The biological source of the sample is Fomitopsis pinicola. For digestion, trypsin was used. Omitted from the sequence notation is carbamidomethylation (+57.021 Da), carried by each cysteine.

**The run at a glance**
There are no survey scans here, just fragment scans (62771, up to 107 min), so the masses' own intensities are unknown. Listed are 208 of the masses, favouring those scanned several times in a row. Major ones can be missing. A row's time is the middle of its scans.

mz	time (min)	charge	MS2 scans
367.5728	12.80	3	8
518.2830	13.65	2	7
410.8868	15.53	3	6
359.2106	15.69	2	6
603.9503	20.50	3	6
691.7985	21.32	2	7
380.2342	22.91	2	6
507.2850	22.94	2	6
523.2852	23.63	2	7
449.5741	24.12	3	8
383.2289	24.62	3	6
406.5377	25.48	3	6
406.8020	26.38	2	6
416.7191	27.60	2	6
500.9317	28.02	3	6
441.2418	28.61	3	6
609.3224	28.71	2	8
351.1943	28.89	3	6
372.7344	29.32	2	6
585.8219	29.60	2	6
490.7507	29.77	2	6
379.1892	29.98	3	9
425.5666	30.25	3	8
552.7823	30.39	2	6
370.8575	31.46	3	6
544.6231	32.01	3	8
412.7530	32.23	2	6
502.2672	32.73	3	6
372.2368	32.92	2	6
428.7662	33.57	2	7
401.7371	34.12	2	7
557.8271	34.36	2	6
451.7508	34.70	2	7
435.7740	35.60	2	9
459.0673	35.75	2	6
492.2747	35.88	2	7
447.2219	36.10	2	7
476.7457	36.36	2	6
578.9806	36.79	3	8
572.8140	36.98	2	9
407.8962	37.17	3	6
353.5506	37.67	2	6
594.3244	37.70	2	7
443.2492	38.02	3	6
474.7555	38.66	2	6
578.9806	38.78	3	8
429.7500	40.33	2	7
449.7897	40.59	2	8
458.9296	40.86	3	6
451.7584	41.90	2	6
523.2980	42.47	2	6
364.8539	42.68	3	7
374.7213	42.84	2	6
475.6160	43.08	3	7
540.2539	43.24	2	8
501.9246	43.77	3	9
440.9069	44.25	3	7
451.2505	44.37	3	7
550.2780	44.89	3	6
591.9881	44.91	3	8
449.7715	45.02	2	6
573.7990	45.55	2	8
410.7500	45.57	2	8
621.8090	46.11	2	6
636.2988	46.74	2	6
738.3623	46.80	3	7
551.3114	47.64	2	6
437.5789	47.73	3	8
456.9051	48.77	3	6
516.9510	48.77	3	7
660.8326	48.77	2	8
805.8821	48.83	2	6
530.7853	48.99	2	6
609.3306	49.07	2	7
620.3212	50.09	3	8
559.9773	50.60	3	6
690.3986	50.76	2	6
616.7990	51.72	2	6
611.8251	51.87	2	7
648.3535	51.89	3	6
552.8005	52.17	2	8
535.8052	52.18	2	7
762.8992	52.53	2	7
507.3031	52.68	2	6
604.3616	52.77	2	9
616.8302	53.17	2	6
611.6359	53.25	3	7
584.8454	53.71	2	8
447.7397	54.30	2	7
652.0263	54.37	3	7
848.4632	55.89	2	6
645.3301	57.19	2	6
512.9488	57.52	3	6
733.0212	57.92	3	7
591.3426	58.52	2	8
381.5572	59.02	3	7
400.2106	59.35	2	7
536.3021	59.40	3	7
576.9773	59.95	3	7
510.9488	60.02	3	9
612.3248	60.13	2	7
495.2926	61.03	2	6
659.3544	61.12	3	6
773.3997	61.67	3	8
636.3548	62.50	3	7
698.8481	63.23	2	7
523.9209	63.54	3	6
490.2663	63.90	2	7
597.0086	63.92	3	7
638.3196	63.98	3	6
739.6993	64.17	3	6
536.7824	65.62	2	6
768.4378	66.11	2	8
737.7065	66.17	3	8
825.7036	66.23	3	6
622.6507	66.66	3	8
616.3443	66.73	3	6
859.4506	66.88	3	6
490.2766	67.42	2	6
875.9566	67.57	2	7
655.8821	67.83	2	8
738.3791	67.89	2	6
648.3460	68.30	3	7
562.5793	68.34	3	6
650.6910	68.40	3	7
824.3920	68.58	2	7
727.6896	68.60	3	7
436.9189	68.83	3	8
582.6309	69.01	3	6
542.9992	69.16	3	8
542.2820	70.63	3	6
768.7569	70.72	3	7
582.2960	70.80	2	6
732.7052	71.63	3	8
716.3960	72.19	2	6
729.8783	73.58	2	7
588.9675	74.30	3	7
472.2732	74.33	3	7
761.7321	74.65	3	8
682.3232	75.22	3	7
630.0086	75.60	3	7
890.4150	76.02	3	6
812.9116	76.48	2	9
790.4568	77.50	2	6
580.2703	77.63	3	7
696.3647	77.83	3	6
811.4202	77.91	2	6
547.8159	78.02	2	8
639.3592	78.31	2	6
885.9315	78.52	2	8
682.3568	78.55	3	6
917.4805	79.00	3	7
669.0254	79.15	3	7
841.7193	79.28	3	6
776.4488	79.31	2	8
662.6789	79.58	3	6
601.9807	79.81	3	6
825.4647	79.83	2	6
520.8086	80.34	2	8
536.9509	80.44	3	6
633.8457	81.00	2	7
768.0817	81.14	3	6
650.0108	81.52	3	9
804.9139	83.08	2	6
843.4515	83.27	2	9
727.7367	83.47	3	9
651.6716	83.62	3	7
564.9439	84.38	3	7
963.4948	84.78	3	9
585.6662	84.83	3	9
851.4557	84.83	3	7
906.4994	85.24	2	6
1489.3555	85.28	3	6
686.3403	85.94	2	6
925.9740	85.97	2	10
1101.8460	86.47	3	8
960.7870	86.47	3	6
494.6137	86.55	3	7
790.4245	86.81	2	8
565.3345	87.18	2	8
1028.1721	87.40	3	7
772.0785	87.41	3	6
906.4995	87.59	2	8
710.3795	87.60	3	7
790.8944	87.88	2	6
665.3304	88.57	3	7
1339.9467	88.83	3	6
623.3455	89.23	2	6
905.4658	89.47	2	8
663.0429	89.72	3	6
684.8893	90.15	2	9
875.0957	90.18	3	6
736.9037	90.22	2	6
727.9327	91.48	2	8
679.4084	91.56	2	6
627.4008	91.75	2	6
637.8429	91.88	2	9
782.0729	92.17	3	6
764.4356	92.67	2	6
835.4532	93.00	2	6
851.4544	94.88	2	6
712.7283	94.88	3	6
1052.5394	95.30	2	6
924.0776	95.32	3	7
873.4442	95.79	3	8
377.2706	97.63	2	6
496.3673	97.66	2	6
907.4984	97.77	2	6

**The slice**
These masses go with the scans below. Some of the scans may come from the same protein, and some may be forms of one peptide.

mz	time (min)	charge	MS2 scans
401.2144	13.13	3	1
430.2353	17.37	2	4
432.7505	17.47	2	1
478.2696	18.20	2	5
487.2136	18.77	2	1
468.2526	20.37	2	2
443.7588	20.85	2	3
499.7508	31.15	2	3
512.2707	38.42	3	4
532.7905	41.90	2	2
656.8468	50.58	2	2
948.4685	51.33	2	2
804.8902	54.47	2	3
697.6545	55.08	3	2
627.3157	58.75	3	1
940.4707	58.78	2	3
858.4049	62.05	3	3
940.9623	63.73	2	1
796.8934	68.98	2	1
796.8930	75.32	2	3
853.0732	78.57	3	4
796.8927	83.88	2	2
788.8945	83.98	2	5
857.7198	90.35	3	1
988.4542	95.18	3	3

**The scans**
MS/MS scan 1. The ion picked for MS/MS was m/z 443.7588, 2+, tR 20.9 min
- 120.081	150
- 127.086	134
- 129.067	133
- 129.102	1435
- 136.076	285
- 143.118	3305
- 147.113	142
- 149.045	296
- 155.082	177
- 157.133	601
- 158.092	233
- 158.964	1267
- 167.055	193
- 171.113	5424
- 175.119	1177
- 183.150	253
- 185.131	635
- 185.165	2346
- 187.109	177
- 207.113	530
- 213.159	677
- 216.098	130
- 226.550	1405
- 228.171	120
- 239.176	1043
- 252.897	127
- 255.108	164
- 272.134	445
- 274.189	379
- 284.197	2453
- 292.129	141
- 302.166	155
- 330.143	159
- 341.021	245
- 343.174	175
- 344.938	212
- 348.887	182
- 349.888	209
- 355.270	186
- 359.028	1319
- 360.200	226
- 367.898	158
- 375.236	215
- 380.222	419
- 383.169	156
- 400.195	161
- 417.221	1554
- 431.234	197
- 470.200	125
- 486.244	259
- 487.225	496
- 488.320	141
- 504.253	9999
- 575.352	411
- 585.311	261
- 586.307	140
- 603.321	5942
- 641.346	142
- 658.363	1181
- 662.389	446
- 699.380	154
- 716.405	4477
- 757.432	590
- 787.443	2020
Best match: VALVSGANR
Probability: 99%
Protein: NAD-binding protein (FOMPIDRAFT_134270, S8G6S7, Fomitopsis schrenkii)
Identified fragments: 175.119 [y1]; 360.200 [y3]; 417.221 [y4]; 504.253 [y5]; 603.321 [y6]; 302.166 [y6(2+)]; 716.405 [y7]; 787.443 [y8]; 171.113 [b2]; 284.197 [b3]; 158.092 [y1-NH3]; 272.134 [y2-NH3]; 343.174 [y3-NH3]; 400.195 [y4-NH3]; 486.244 [y5-H2O]; 487.225 [y5-NH3]; 585.311 [y6-H2O]; 699.380 [y7-NH3]; 143.118 [a2]; 129.067 [int GA]; 185.165 [int LV-CO]; 187.109 [int VS]; 213.159 [int LV]; 216.098 [int SGA]; 330.143 [int SGAN]

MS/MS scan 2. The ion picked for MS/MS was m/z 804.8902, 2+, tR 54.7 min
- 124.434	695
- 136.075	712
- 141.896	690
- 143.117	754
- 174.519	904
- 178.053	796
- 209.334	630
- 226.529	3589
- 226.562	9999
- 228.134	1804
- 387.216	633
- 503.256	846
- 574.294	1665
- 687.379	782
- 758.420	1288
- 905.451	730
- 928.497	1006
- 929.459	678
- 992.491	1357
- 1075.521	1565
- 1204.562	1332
Best match: GLGLEM[Oxidation]SM[Oxidation]ALAEAGAR
Probability: 90%
Protein: NAD-binding protein (FOMPIDRAFT_134270, S8G6S7, Fomitopsis schrenkii)
Identified fragments: 503.256 [y5]; 574.294 [y6]; 687.379 [y7]; 758.420 [y8]; 905.451 [y9]; 992.491 [y10]; 228.134 [b3]; 1075.521 [y11-CH4SO]; 1204.562 [y12-CH4SO]; 143.117 [a2]

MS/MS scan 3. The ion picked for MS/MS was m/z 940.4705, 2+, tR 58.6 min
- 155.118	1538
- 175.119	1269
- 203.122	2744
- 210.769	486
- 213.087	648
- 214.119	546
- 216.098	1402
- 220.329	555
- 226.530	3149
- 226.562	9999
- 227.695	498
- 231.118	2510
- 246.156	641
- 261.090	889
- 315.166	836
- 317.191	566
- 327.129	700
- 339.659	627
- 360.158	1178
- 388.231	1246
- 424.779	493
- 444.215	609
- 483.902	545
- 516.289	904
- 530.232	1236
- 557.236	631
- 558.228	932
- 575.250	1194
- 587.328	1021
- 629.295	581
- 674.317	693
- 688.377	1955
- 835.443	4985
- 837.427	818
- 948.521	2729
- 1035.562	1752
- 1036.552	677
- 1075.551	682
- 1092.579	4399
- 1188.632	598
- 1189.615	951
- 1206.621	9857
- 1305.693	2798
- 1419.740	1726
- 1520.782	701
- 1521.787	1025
Best match: VMETNVNGSLFTAQAAAR
Probability: 99%
Protein: NAD-binding protein (FOMPIDRAFT_134270, S8G6S7, Fomitopsis schrenkii)
Identified fragments: 175.119 [y1]; 246.156 [y2]; 317.191 [y3]; 388.231 [y4]; 516.289 [y5]; 587.328 [y6]; 688.377 [y7]; 835.443 [y8]; 948.521 [y9]; 1035.562 [y10]; 1092.579 [y11]; 1206.621 [y12]; 1305.693 [y13]; 1419.740 [y14]; 1520.782 [y15]; 231.118 [b2]; 360.158 [b3]; 575.250 [b5]; 674.317 [b6]; 1075.551 [y11-NH3]; 557.236 [b5-H2O]; 558.228 [b5-NH3]; 203.122 [a2]; 214.119 [int NV]; 216.098 [int TN]; 261.090 [int ME]; 315.166 [int TNV]; 1521.787 [y15 M+1]

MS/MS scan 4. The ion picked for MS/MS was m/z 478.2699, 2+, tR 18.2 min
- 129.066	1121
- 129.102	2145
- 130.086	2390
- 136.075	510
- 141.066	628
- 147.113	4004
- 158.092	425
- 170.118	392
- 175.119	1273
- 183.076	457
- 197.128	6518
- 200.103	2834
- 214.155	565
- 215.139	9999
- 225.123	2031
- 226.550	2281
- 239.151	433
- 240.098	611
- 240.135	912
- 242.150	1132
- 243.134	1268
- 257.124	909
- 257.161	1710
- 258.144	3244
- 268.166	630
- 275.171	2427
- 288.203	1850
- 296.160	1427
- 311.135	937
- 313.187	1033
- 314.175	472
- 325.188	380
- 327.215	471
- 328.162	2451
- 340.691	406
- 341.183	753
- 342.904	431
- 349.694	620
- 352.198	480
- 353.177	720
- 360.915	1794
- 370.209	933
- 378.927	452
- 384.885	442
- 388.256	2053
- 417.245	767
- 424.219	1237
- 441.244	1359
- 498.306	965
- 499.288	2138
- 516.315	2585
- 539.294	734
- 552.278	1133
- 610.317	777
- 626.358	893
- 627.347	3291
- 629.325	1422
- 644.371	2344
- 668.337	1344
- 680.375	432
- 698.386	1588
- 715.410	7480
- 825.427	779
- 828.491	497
Best match: LGRPDELR
Probability: 45%
Also possible: IGRPDELR, probability 45%
I/L variants: identical fragment masses.
Protein: NAD-binding protein (FOMPIDRAFT_134270, S8G6S7, Fomitopsis schrenkii)
Identified fragments, assuming the first: 175.119 [y1]; 288.203 [y2]; 417.245 [y3]; 629.325 [y5]; 327.215 [b3]; 539.294 [b5]; 668.337 [b6]; 158.092 [y1-NH3]; 825.427 [y7-NH3]

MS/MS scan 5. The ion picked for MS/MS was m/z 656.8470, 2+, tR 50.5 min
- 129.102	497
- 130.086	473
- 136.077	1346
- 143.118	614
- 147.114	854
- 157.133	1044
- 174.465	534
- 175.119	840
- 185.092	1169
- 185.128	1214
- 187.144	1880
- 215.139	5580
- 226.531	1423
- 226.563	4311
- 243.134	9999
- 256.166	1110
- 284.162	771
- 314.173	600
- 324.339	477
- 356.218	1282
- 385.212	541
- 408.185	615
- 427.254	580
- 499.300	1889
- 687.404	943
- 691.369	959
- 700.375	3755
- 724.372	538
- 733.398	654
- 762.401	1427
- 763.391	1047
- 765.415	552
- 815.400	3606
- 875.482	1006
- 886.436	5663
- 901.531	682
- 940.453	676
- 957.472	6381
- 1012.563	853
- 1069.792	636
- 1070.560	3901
Best match: LEIAADSNPLNR
Probability: 99%
Protein: NAD-binding protein (FOMPIDRAFT_134270, S8G6S7, Fomitopsis schrenkii)
Identified fragments: 175.119 [y1]; 499.300 [y4]; 700.375 [y6]; 815.400 [y7]; 886.436 [y8]; 957.472 [y9]; 1070.560 [y10]; 243.134 [b2]; 356.218 [b3]; 427.254 [b4]; 940.453 [y9-NH3]; 215.139 [a2]; 157.133 [int IA-CO]; 185.128 [int IA]; 256.166 [int IAA]; 314.173 [int EIA]

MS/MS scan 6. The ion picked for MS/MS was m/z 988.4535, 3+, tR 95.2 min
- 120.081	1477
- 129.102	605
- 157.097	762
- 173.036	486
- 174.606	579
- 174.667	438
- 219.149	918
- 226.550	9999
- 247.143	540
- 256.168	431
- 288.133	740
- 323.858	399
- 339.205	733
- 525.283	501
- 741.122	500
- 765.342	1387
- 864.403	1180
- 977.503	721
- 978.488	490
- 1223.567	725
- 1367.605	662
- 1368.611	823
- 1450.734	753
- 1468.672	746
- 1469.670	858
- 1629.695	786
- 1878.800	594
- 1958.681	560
Best match: GVVTWLASDASTFCTGSDMLVTGGHHAW
Probability: 90%
Protein: NAD-binding protein (FOMPIDRAFT_134270, S8G6S7, Fomitopsis schrenkii)
Identified fragments: 765.342 [y7]; 864.403 [y8]; 977.503 [y9]; 1223.567 [y11]; 1367.605 [y13]; 1468.672 [y14]; 157.097 [b2]; 256.168 [b3]; 339.205 [b4-H2O]; 525.283 [b5-H2O]; 129.102 [a2]; 120.081 [imm F]; 1368.611 [y13 M+1]; 1469.670 [y14 M+1]

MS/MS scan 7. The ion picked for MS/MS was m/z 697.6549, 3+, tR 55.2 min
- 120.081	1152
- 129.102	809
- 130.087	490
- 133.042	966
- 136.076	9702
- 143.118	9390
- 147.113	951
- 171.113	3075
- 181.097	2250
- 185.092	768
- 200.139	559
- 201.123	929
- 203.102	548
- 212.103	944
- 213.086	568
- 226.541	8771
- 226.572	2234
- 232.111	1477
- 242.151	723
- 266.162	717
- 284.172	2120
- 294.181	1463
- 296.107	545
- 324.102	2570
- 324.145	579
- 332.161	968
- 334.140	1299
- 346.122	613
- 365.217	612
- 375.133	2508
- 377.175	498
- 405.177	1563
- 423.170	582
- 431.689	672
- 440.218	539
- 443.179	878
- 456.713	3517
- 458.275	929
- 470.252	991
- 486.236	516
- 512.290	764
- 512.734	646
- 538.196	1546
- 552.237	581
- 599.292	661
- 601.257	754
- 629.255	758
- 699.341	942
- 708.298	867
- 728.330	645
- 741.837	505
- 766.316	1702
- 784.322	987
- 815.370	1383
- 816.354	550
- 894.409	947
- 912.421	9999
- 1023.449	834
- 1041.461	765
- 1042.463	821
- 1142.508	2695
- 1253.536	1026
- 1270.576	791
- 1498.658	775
Best match: AVYCVDLQTEPSEEWHK
Probability: 99%
Protein: NAD-binding protein (FOMPIDRAFT_134270, S8G6S7, Fomitopsis schrenkii)
Identified fragments: 147.113 [y1]; 284.172 [y2]; 470.252 [y3]; 599.292 [y4]; 728.330 [y5]; 815.370 [y6]; 912.421 [y7]; 456.713 [y7(2+)]; 1041.461 [y8]; 1142.508 [y9]; 1270.576 [y10]; 171.113 [b2]; 708.298 [b6]; 129.102 [y1-H2O]; 130.087 [y1-NH3]; 266.162 [y2-H2O]; 894.409 [y7-H2O]; 1023.449 [y8-H2O]; 1253.536 [y10-NH3]; 143.118 [a2]; 185.092 [int PS]; 242.151 [int LQ]; 296.107 [int YC-CO]; 324.102 [int YC]; 324.145 [int WH]; 346.122 [int SEE]; 375.133 [int CVD]; 423.170 [int VYC]; 443.179 [int EPSE]; 538.196 [int YCVD]; 629.255 [int PSEEW]; 766.316 [int PSEEWH]; 133.042 [imm C(cam)]; 136.076 [imm Y]; 1042.463 [y8 M+1]

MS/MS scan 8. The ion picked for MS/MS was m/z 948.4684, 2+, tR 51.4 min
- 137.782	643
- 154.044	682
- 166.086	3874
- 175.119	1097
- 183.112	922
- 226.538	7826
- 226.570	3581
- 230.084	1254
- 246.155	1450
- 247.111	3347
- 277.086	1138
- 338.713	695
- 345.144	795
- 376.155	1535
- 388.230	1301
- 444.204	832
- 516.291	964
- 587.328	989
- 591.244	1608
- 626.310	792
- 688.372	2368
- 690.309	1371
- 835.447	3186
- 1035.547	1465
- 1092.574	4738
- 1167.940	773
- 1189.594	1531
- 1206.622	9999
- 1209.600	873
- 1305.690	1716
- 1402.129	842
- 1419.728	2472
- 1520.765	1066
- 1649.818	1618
Against scan 3, this peptide measures about 16.00 Da heavier. The peaks in common include scan 3's y7, y8, y10, y11, y12, y13, y14 and y15. Shifted by that mass: that scan's b2 to 247.111, b3 to 376.155, b5 to 591.244, b6 to 690.309.
Best match: VM[Oxidation]ETNVNGSLFTAQAAAR
Probability: 99%
Protein: NAD-binding protein (FOMPIDRAFT_134270, S8G6S7, Fomitopsis schrenkii)
Identified fragments: 175.119 [y1]; 246.155 [y2]; 388.230 [y4]; 516.291 [y5]; 587.328 [y6]; 688.372 [y7]; 835.447 [y8]; 1035.547 [y10]; 1092.574 [y11]; 1206.622 [y12]; 1305.690 [y13]; 1419.728 [y14]; 1520.765 [y15]; 1649.818 [y16]; 247.111 [b2]; 376.155 [b3]; 591.244 [b5]; 690.309 [b6]; 1189.594 [y12-NH3]; 183.112 [b2-CH4SO]; 626.310 [b6-CH4SO]; 277.086 [int M[Oxidation]E]

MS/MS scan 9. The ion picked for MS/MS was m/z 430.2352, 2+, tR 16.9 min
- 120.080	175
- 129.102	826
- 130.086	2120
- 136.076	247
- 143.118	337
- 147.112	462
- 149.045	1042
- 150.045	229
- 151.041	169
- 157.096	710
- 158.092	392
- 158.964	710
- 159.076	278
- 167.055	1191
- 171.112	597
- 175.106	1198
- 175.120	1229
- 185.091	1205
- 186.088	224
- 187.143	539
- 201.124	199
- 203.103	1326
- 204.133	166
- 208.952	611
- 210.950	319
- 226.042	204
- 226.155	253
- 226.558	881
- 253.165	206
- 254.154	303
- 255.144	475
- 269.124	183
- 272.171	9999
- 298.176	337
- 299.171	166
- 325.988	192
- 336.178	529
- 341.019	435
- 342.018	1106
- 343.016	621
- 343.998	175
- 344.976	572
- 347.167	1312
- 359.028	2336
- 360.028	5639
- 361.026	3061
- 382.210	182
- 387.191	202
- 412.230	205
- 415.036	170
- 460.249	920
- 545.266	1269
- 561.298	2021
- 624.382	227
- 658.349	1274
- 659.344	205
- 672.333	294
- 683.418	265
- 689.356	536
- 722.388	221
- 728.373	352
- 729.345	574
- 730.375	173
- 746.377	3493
Best match: IGQTIGDR
Probability: 75%
Also possible: LGQTIGDR, probability 25%
I/L variants: identical fragment masses.
Protein: NAD-binding protein (FOMPIDRAFT_134270, S8G6S7, Fomitopsis schrenkii)
Identified fragments, assuming the first: 175.120 [y1]; 347.167 [y3]; 460.249 [y4]; 561.298 [y5]; 689.356 [y6]; 746.377 [y7]; 171.112 [b2]; 299.171 [b3]; 158.092 [y1-NH3]; 672.333 [y6-NH3]; 336.178 [y6-H2O(2+)]; 728.373 [y7-H2O]; 729.345 [y7-NH3]; 382.210 [b4-H2O]; 143.118 [a2]

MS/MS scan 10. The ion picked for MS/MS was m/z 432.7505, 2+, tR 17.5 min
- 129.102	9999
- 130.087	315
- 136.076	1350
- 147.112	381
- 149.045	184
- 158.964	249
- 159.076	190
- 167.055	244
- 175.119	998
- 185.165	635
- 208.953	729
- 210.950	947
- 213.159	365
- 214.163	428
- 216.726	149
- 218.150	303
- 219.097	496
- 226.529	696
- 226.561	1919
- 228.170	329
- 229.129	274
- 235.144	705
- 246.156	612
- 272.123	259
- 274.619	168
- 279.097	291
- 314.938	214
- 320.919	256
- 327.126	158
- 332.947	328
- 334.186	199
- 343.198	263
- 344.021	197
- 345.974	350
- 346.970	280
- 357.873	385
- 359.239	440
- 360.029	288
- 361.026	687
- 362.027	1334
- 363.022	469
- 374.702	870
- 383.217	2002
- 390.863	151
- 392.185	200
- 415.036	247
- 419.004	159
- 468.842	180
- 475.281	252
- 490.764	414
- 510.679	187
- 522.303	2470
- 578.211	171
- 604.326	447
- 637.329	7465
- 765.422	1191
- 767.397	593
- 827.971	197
Best match: VKDYLAR
Probability: 99%
Protein: NAD-binding protein (FOMPIDRAFT_134270, S8G6S7, Fomitopsis schrenkii)
Identified fragments: 175.119 [y1]; 246.156 [y2]; 359.239 [y3]; 522.303 [y4]; 637.329 [y5]; 765.422 [y6]; 383.217 [y6(2+)]; 228.170 [b2]; 343.198 [b3]; 229.129 [y2-NH3]; 374.702 [y6-NH3(2+)]; 136.076 [imm Y]

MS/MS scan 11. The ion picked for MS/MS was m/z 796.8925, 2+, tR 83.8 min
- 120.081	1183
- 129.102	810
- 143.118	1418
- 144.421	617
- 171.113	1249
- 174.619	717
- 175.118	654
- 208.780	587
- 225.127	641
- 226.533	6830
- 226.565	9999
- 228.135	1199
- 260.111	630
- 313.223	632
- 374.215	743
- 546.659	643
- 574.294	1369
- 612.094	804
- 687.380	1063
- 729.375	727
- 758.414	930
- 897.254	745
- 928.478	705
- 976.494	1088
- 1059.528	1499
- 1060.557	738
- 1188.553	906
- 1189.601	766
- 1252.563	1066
Relative to scan 2, the neutral mass is about 16.00 Da lighter. Recurring here: that scan's b3, y6, y7 and y8. Shifted by that mass: scan 2's y10 to 976.494.
Best match: GLGLEM[Oxidation]SMALAEAGAR
Probability: 95%
Protein: NAD-binding protein (FOMPIDRAFT_134270, S8G6S7, Fomitopsis schrenkii)
Identified fragments: 175.118 [y1]; 374.215 [y4]; 574.294 [y6]; 687.380 [y7]; 758.414 [y8]; 976.494 [y10]; 1252.563 [y12]; 171.113 [b2]; 228.135 [b3]; 1059.528 [y11-CH4SO]; 143.118 [a2]

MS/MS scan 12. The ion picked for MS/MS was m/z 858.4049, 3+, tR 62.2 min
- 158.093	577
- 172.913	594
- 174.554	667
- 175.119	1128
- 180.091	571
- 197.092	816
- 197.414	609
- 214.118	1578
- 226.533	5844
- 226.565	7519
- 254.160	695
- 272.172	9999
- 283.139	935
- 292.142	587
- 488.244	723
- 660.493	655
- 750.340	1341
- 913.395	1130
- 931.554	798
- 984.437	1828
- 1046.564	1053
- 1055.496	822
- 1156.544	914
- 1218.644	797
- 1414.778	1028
Best match: VNSLSPGHIYTTM[Oxidation]TAAYFDTDPR
Probability: 90%
Protein: NAD-binding protein (FOMPIDRAFT_134270, S8G6S7, Fomitopsis schrenkii)
Identified fragments: 175.119 [y1]; 272.172 [y2]; 488.244 [y4]; 750.340 [y6]; 913.395 [y7]; 984.437 [y8]; 1055.496 [y9]; 1156.544 [y10]; 214.118 [b2]; 158.093 [y1-NH3]; 254.160 [y2-H2O]; 197.092 [b2-NH3]; 283.139 [b3-H2O]; 292.142 [int PGH]

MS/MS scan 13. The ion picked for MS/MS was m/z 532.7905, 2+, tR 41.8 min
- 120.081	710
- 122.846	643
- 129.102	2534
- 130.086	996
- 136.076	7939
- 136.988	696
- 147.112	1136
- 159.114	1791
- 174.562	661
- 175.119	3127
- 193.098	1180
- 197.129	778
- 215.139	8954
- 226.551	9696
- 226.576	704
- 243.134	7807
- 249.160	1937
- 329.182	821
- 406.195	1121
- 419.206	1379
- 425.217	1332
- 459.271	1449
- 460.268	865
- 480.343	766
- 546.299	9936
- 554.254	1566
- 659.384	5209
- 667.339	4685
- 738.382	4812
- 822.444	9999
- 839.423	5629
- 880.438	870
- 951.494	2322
Best match: LEYLSANVR
Probability: 99%
Protein: NAD-binding protein (FOMPIDRAFT_134270, S8G6S7, Fomitopsis schrenkii)
Identified fragments: 175.119 [y1]; 459.271 [y4]; 546.299 [y5]; 659.384 [y6]; 822.444 [y7]; 951.494 [y8]; 243.134 [b2]; 406.195 [b3]; 215.139 [a2]; 136.076 [imm Y]
Probably mixed in: GGITALEYSR, 2+, precursor 533.78. Ions: 329.182 [b4]; 425.217 [y3]; 554.254 [y4]; 667.339 [y5]; 738.382 [y6]; 839.423 [y7]

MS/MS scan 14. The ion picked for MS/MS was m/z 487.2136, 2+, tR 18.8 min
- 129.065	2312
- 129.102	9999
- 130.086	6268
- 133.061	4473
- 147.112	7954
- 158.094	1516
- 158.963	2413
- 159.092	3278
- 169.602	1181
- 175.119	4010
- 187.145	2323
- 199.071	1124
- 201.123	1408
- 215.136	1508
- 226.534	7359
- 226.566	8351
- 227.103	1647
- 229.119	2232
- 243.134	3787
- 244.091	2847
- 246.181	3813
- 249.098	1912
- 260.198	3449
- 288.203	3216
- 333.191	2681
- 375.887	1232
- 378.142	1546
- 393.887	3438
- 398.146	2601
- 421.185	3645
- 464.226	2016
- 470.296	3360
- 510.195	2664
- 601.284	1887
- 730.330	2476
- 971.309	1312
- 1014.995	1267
Best match: DQEHMWK
Probability: 99%
Protein: NAD-binding protein (FOMPIDRAFT_134270, S8G6S7, Fomitopsis schrenkii)
Identified fragments: 147.112 [y1]; 333.191 [y2]; 464.226 [y3]; 601.284 [y4]; 730.330 [y5]; 244.091 [b2]; 510.195 [b4]; 129.102 [y1-H2O]; 130.086 [y1-NH3]; 421.185 [y6-NH3(2+)]; 398.146 [int EHM]; 159.092 [imm W]

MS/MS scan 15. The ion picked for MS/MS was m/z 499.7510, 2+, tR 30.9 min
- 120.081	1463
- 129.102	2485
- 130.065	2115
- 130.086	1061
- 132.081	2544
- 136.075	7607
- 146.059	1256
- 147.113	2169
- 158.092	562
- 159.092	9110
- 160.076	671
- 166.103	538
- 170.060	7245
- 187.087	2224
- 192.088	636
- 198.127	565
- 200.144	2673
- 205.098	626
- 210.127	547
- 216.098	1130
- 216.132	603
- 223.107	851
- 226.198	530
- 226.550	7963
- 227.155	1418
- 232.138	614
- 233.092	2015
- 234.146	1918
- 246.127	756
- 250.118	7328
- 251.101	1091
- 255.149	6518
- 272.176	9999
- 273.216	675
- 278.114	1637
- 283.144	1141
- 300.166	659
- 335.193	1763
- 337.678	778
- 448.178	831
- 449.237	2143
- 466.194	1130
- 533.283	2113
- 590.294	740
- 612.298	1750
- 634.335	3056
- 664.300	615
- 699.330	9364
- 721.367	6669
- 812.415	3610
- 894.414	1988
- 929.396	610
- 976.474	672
Best match: WISYNTSK
Probability: 99%
Protein: NAD-binding protein (FOMPIDRAFT_134270, S8G6S7, Fomitopsis schrenkii)
Identified fragments: 147.113 [y1]; 234.146 [y2]; 335.193 [y3]; 449.237 [y4]; 612.298 [y5]; 699.330 [y6]; 812.415 [y7]; 300.166 [b2]; 664.300 [b5]; 129.102 [y1-H2O]; 130.086 [y1-NH3]; 216.132 [y2-H2O]; 272.176 [a2]; 216.098 [int NT]; 223.107 [int SY-CO]; 233.092 [int SY-H2O]; 250.118 [int YN-CO]; 251.101 [int SY]; 278.114 [int YN]; 466.194 [int SYNT]; 136.075 [imm Y]; 159.092 [imm W]

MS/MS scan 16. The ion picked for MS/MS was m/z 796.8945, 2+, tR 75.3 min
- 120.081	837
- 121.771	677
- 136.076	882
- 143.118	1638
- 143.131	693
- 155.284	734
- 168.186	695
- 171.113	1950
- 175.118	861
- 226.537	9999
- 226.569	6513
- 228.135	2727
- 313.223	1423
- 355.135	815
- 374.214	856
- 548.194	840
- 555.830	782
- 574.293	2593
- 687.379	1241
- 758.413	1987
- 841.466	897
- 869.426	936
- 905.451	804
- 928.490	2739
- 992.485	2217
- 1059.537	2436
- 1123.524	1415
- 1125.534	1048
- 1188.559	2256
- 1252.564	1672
Same precursor as scan 11, but 8 min earlier. A modification may sit on another residue here, which would move the fragments between the two sites. Shared peaks include that scan's b2, b3, y1, y4, y6, y7, y8 and y12.
Best match: GLGLEMSM[Oxidation]ALAEAGAR
Probability: 99%
Protein: NAD-binding protein (FOMPIDRAFT_134270, S8G6S7, Fomitopsis schrenkii)
Identified fragments: 175.118 [y1]; 374.214 [y4]; 574.293 [y6]; 687.379 [y7]; 758.413 [y8]; 905.451 [y9]; 992.485 [y10]; 1123.524 [y11]; 1252.564 [y12]; 171.113 [b2]; 228.135 [b3]; 928.490 [y10-CH4SO]; 143.118 [a2]

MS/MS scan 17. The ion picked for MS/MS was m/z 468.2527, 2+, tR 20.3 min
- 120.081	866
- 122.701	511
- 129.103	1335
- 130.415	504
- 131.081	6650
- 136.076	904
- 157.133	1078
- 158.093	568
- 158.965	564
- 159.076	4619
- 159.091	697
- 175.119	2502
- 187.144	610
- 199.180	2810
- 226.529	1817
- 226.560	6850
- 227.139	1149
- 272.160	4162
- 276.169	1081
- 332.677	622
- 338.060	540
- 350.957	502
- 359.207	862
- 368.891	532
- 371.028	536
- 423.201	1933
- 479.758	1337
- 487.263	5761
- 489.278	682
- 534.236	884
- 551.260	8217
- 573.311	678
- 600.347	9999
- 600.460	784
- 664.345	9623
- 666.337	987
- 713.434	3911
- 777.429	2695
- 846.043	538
Best match: SAILQM[Oxidation]TR
Probability: 99%
Protein: NAD-binding protein (FOMPIDRAFT_134270, S8G6S7, Fomitopsis schrenkii)
Identified fragments: 175.119 [y1]; 276.169 [y2]; 423.201 [y3]; 551.260 [y4]; 664.345 [y5]; 332.677 [y5(2+)]; 777.429 [y6]; 159.076 [b2]; 272.160 [b3]; 158.093 [y1-NH3]; 487.263 [y4-CH4SO]; 534.236 [y4-NH3]; 600.347 [y5-CH4SO]; 713.434 [y6-CH4SO]; 131.081 [a2]

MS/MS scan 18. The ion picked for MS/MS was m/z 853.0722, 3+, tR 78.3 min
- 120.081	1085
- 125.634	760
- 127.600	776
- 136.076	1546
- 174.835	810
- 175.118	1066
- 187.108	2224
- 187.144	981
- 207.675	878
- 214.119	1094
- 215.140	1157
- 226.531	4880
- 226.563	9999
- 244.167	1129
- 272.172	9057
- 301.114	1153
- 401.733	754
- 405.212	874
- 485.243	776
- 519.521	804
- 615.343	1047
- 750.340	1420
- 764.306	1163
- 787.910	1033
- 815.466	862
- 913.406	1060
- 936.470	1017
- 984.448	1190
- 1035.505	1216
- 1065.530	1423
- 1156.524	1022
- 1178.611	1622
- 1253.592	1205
Compared with scan 12, the neutral mass is about 16.00 Da lighter. The peaks in common include that scan's b2, y1, y2, y6, y7, y8 and y10.
Best match: VNSLSPGHIYTTMTAAYFDTDPR
Probability: 90%
Protein: NAD-binding protein (FOMPIDRAFT_134270, S8G6S7, Fomitopsis schrenkii)
Identified fragments: 175.118 [y1]; 272.172 [y2]; 750.340 [y6]; 913.406 [y7]; 984.448 [y8]; 1156.524 [y10]; 214.119 [b2]; 120.081 [imm F]; 136.076 [imm Y]
Probably mixed in: ENGLLLEAYSPLGSNK, 2+, precursor 852.95. Ions: 301.114 [b3]; 405.212 [y4]; 615.343 [y6]; 1178.611 [y11]

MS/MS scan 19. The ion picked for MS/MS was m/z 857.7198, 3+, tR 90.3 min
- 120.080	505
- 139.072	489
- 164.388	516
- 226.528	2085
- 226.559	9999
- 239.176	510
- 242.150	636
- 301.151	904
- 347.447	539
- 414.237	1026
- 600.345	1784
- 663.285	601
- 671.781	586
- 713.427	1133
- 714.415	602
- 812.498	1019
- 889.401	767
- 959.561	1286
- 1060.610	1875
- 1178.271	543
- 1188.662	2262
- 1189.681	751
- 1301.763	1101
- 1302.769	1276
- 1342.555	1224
Best match: MDVCIAAAGILNPDTDCLEYDSK
Probability: 60%
Protein: NAD-binding protein (FOMPIDRAFT_134270, S8G6S7, Fomitopsis schrenkii), if the peptide is right
Identified fragments: 1342.555 [y11]; 671.781 [y11(2+)]; 889.401 [b9]

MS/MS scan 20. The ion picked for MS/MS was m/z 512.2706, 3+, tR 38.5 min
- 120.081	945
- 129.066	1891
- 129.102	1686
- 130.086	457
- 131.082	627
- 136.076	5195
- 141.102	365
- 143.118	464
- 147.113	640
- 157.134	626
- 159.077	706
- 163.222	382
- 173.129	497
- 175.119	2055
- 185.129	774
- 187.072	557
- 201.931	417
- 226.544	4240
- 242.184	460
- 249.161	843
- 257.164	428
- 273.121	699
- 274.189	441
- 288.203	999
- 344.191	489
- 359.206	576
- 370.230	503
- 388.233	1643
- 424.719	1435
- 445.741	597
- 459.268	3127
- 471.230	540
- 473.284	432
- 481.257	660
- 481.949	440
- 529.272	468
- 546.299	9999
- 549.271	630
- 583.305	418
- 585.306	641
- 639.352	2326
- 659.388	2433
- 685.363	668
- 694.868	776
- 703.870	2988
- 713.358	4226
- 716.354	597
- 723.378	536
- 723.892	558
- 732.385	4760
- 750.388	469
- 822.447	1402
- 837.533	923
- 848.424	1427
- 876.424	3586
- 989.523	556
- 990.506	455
Compared with scan 13, this peptide measures about 470.22 Da heavier. The peaks in common include scan 13's y1, y4, y5, y6 and y7. Moved by the same mass: scan 13's b2 to 713.358 (b7 here), b3 to 876.424 (b8 here).
Best match: AGEGRLEYLSANVR
Probability: 99%
Protein: NAD-binding protein (FOMPIDRAFT_134270, S8G6S7, Fomitopsis schrenkii)
Identified fragments: 175.119 [y1]; 274.189 [y2]; 388.233 [y3]; 459.268 [y4]; 546.299 [y5]; 659.388 [y6]; 822.447 [y7]; 639.352 [y11(2+)]; 703.870 [y12(2+)]; 732.385 [y13(2+)]; 129.066 [b2]; 471.230 [b5]; 713.358 [b7]; 876.424 [b8]; 257.164 [y2-NH3]; 529.272 [y5-NH3]; 694.868 [y12-H2O(2+)]; 723.378 [y13-H2O(2+)]; 685.363 [a7]; 848.424 [a8]; 131.082 [int SA-CO]; 159.077 [int SA]; 187.072 [int GE]; 273.121 [int SAN]; 136.076 [imm Y]

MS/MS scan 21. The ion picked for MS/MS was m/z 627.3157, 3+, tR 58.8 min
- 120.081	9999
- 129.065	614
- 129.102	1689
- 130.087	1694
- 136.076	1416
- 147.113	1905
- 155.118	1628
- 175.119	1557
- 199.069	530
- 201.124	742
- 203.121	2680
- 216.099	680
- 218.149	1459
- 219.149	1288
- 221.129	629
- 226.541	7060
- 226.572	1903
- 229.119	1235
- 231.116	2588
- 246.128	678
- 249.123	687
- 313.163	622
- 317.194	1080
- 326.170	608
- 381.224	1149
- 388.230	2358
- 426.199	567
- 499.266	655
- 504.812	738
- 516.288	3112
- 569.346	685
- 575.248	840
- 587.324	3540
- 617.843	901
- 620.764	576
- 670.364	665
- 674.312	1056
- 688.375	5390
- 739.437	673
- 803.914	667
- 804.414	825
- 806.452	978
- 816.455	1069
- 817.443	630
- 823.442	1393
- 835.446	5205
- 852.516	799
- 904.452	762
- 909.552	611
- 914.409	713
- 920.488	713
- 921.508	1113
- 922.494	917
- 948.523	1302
The same neutral mass as scan 3, in a different charge state and at about the same time. Recurring here: scan 3's y1, y3, y4, y5, y6, y7, y8 and y9.
Best match: VMETNVNGSLFTAQAAAR
Probability: 99%
Protein: NAD-binding protein (FOMPIDRAFT_134270, S8G6S7, Fomitopsis schrenkii)
Identified fragments: 175.119 [y1]; 317.194 [y3]; 388.230 [y4]; 516.288 [y5]; 587.324 [y6]; 688.375 [y7]; 835.446 [y8]; 948.523 [y9]; 231.116 [b2]; 575.248 [b5]; 674.312 [b6]; 499.266 [y5-NH3]; 670.364 [y7-H2O]; 914.409 [b9-H2O]; 203.121 [a2]; 201.124 [int SL]; 216.099 [int TN]; 221.129 [int FT-CO]; 249.123 [int FT]; 120.081 [imm F]

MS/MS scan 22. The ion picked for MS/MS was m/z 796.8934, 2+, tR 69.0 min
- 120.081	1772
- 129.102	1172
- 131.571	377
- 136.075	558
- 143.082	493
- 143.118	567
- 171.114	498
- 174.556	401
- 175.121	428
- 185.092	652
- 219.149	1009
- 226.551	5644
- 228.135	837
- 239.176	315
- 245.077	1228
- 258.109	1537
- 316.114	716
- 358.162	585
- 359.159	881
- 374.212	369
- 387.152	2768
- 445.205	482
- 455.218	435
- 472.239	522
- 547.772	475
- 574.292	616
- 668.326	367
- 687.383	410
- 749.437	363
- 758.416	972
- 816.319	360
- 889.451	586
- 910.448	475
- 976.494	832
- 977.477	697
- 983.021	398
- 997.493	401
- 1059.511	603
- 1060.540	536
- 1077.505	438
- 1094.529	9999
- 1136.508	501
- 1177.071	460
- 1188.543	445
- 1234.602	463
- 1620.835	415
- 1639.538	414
Same precursor as scan 11, but 15 min earlier. Recurring here: scan 11's b2, b3, y1, y4, y6, y7, y8 and y10.
Best match: GLGLEM[Oxidation]SMALAEAGAR
Probability: 90%
Protein: NAD-binding protein (FOMPIDRAFT_134270, S8G6S7, Fomitopsis schrenkii)
Identified fragments: 175.121 [y1]; 374.212 [y4]; 574.292 [y6]; 687.383 [y7]; 758.416 [y8]; 889.451 [y9]; 976.494 [y10]; 171.114 [b2]; 228.135 [b3]; 143.118 [a2]
Probably mixed in: AADEIPSIEQYAMR, 2+, precursor 797.38. Ions: 143.082 [b2]; 258.109 [b3]; 387.152 [b4]; 910.448 [y7]; 1094.529 [y9]

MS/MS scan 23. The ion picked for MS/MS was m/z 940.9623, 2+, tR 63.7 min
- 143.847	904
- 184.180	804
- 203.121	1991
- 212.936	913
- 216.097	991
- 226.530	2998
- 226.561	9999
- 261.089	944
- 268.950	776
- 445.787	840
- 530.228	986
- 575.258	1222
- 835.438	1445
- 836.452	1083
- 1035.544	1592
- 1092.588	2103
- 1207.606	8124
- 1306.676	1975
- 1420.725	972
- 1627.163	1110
Relative to scan 3, this peptide measures about 0.98 Da heavier. The peaks in common include that scan's b5, y8, y10 and y11. Moved by the same mass: that scan's y12 to 1207.606, y13 to 1306.676, y14 to 1420.725.
Best match: VMETNVN[Deamidated]GSLFTAQAAAR
Probability: 90%
Protein: NAD-binding protein (FOMPIDRAFT_134270, S8G6S7, Fomitopsis schrenkii)
Identified fragments: 835.438 [y8]; 1035.544 [y10]; 1092.588 [y11]; 1207.606 [y12]; 1306.676 [y13]; 1420.725 [y14]; 575.258 [b5]; 203.121 [a2]; 216.097 [int TN]; 261.089 [int ME]

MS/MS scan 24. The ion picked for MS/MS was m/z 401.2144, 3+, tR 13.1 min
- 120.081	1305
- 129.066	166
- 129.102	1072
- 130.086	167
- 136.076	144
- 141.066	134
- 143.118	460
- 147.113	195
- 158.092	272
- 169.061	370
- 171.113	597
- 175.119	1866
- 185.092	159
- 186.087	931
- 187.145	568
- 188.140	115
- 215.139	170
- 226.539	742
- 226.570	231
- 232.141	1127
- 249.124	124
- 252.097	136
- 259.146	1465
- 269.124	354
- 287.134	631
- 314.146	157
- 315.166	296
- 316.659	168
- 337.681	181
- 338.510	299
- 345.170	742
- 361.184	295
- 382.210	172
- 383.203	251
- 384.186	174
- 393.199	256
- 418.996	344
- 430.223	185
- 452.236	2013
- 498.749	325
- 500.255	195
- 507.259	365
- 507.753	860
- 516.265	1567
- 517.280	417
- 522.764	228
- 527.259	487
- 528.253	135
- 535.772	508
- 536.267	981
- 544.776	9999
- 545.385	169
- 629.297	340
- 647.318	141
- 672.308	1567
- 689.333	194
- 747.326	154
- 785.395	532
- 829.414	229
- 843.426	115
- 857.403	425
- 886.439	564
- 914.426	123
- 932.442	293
Best match: IGQTIGDREGR
Probability: 75%
Also possible: LGQTIGDREGR, probability 25%
I/L variants: identical fragment masses.
Protein: NAD-binding protein (FOMPIDRAFT_134270, S8G6S7, Fomitopsis schrenkii)
Identified fragments, assuming the first: 175.119 [y1]; 232.141 [y2]; 361.184 [y3]; 517.280 [y4]; 259.146 [y4(2+)]; 316.659 [y5(2+)]; 689.333 [y6]; 345.170 [y6(2+)]; 452.236 [y8(2+)]; 516.265 [y9(2+)]; 544.776 [y10(2+)]; 171.113 [b2]; 158.092 [y1-NH3]; 500.255 [y4-NH3]; 672.308 [y6-NH3]; 785.395 [y7-NH3]; 393.199 [y7-NH3(2+)]; 886.439 [y8-NH3]; 507.259 [y9-H2O(2+)]; 507.753 [y9-NH3(2+)]; 535.772 [y10-H2O(2+)]; 536.267 [y10-NH3(2+)]; 382.210 [b4-H2O]; 143.118 [a2]; 186.087 [int GQ]; 187.145 [int TI-CO]; 215.139 [int TI]; 269.124 [int GQT-H2O]; 287.134 [int GQT]

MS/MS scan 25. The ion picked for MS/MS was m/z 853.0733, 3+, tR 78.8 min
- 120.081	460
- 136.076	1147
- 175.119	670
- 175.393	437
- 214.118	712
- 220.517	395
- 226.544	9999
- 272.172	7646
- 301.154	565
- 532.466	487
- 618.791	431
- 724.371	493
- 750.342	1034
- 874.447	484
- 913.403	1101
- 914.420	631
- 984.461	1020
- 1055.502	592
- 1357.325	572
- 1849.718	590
The same precursor as scan 18. The peaks in common include that scan's b2, y1, y2, y6 and y7.
Best match: VNSLSPGHIYTTMTAAYFDTDPR
Probability: 90%
Protein: NAD-binding protein (FOMPIDRAFT_134270, S8G6S7, Fomitopsis schrenkii)
Identified fragments: 175.119 [y1]; 272.172 [y2]; 750.342 [y6]; 913.403 [y7]; 214.118 [b2]; 301.154 [b3]; 120.081 [imm F]; 136.076 [imm Y]

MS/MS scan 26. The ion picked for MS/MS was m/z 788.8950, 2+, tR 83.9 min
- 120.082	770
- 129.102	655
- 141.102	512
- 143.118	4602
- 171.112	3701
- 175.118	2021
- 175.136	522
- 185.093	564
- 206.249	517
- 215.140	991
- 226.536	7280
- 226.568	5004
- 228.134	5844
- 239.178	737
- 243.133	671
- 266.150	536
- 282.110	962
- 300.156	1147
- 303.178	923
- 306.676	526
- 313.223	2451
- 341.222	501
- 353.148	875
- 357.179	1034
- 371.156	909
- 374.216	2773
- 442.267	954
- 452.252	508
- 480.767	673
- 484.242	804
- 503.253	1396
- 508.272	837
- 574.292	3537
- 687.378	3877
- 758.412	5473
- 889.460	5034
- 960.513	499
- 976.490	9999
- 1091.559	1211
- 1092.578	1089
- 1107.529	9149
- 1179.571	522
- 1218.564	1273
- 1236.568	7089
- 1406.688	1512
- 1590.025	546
Relative to scan 11, this peptide measures about 16.00 Da lighter. Shared peaks include scan 11's b2, b3, y1, y4, y6, y7, y8 and y10. Moved by the same mass: scan 11's y12 to 1236.568.
Best match: GLGLEMSMALAEAGAR
Probability: 99%
Protein: NAD-binding protein (FOMPIDRAFT_134270, S8G6S7, Fomitopsis schrenkii)
Identified fragments: 175.118 [y1]; 303.178 [y3]; 374.216 [y4]; 503.253 [y5]; 574.292 [y6]; 687.378 [y7]; 758.412 [y8]; 889.460 [y9]; 976.490 [y10]; 1107.529 [y11]; 1236.568 [y12]; 1406.688 [y14]; 171.112 [b2]; 228.134 [b3]; 341.222 [b4]; 1218.564 [y12-H2O]; 452.252 [b5-H2O]; 143.118 [a2]; 313.223 [a4]; 215.140 [int LE-CO]; 243.133 [int LE]; 300.156 [int GLE]

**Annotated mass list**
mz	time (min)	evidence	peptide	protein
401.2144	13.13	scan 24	IGQTIGDREGR (I or L uncertain)	NAD-binding protein (S8G6S7)
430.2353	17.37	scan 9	IGQTIGDR (I or L uncertain)	NAD-binding protein (S8G6S7)
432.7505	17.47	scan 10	VKDYLAR	NAD-binding protein (S8G6S7)
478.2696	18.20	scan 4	LGRPDELR (I or L uncertain)	NAD-binding protein (S8G6S7)
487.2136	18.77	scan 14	DQEHMWK	NAD-binding protein (S8G6S7)
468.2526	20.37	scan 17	SAILQM[Oxidation]TR	NAD-binding protein (S8G6S7)
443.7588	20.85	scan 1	VALVSGANR	NAD-binding protein (S8G6S7)
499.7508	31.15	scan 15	WISYNTSK	NAD-binding protein (S8G6S7)
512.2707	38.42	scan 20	AGEGRLEYLSANVR	NAD-binding protein (S8G6S7)
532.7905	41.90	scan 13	LEYLSANVR	NAD-binding protein (S8G6S7)
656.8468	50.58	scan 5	LEIAADSNPLNR	NAD-binding protein (S8G6S7)
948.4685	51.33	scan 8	VM[Oxidation]ETNVNGSLFTAQAAAR	NAD-binding protein (S8G6S7)
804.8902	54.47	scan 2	GLGLEM[Oxidation]SM[Oxidation]ALAEAGAR	NAD-binding protein (S8G6S7)
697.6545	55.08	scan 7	AVYCVDLQTEPSEEWHK	NAD-binding protein (S8G6S7)
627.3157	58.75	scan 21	VMETNVNGSLFTAQAAAR	NAD-binding protein (S8G6S7)
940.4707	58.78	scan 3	VMETNVNGSLFTAQAAAR	NAD-binding protein (S8G6S7)
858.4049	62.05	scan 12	VNSLSPGHIYTTM[Oxidation]TAAYFDTDPR	NAD-binding protein (S8G6S7)
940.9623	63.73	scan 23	VMETNVN[Deamidated]GSLFTAQAAAR	NAD-binding protein (S8G6S7)
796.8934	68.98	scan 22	GLGLEM[Oxidation]SMALAEAGAR	NAD-binding protein (S8G6S7)
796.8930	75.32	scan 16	GLGLEMSM[Oxidation]ALAEAGAR	NAD-binding protein (S8G6S7)
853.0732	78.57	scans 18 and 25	VNSLSPGHIYTTMTAAYFDTDPR	NAD-binding protein (S8G6S7)
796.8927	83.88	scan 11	GLGLEM[Oxidation]SMALAEAGAR	NAD-binding protein (S8G6S7)
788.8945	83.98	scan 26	GLGLEMSMALAEAGAR	NAD-binding protein (S8G6S7)
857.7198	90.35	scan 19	MDVCIAAAGILNPDTDCLEYDSK (uncertain)	NAD-binding protein (S8G6S7), if the peptide is right
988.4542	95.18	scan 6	GVVTWLASDASTFCTGSDMLVTGGHHAW	NAD-binding protein (S8G6S7)

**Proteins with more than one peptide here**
- Scans 1, 2, 3, 4, 5, 6, 7, 8, 9, 10, 11, 12, 13, 14, 15, 16, 17, 18, 20, 21, 22, 23, 24, 25 and 26: 16 peptides of NAD-binding protein (FOMPIDRAFT_134270, S8G6S7, Fomitopsis schrenkii). These scans cover residues 92-140, 145-176, 204-221, 249-264, 277-299 and 301-348 of its 348 residues. Scan 19 may belong here too.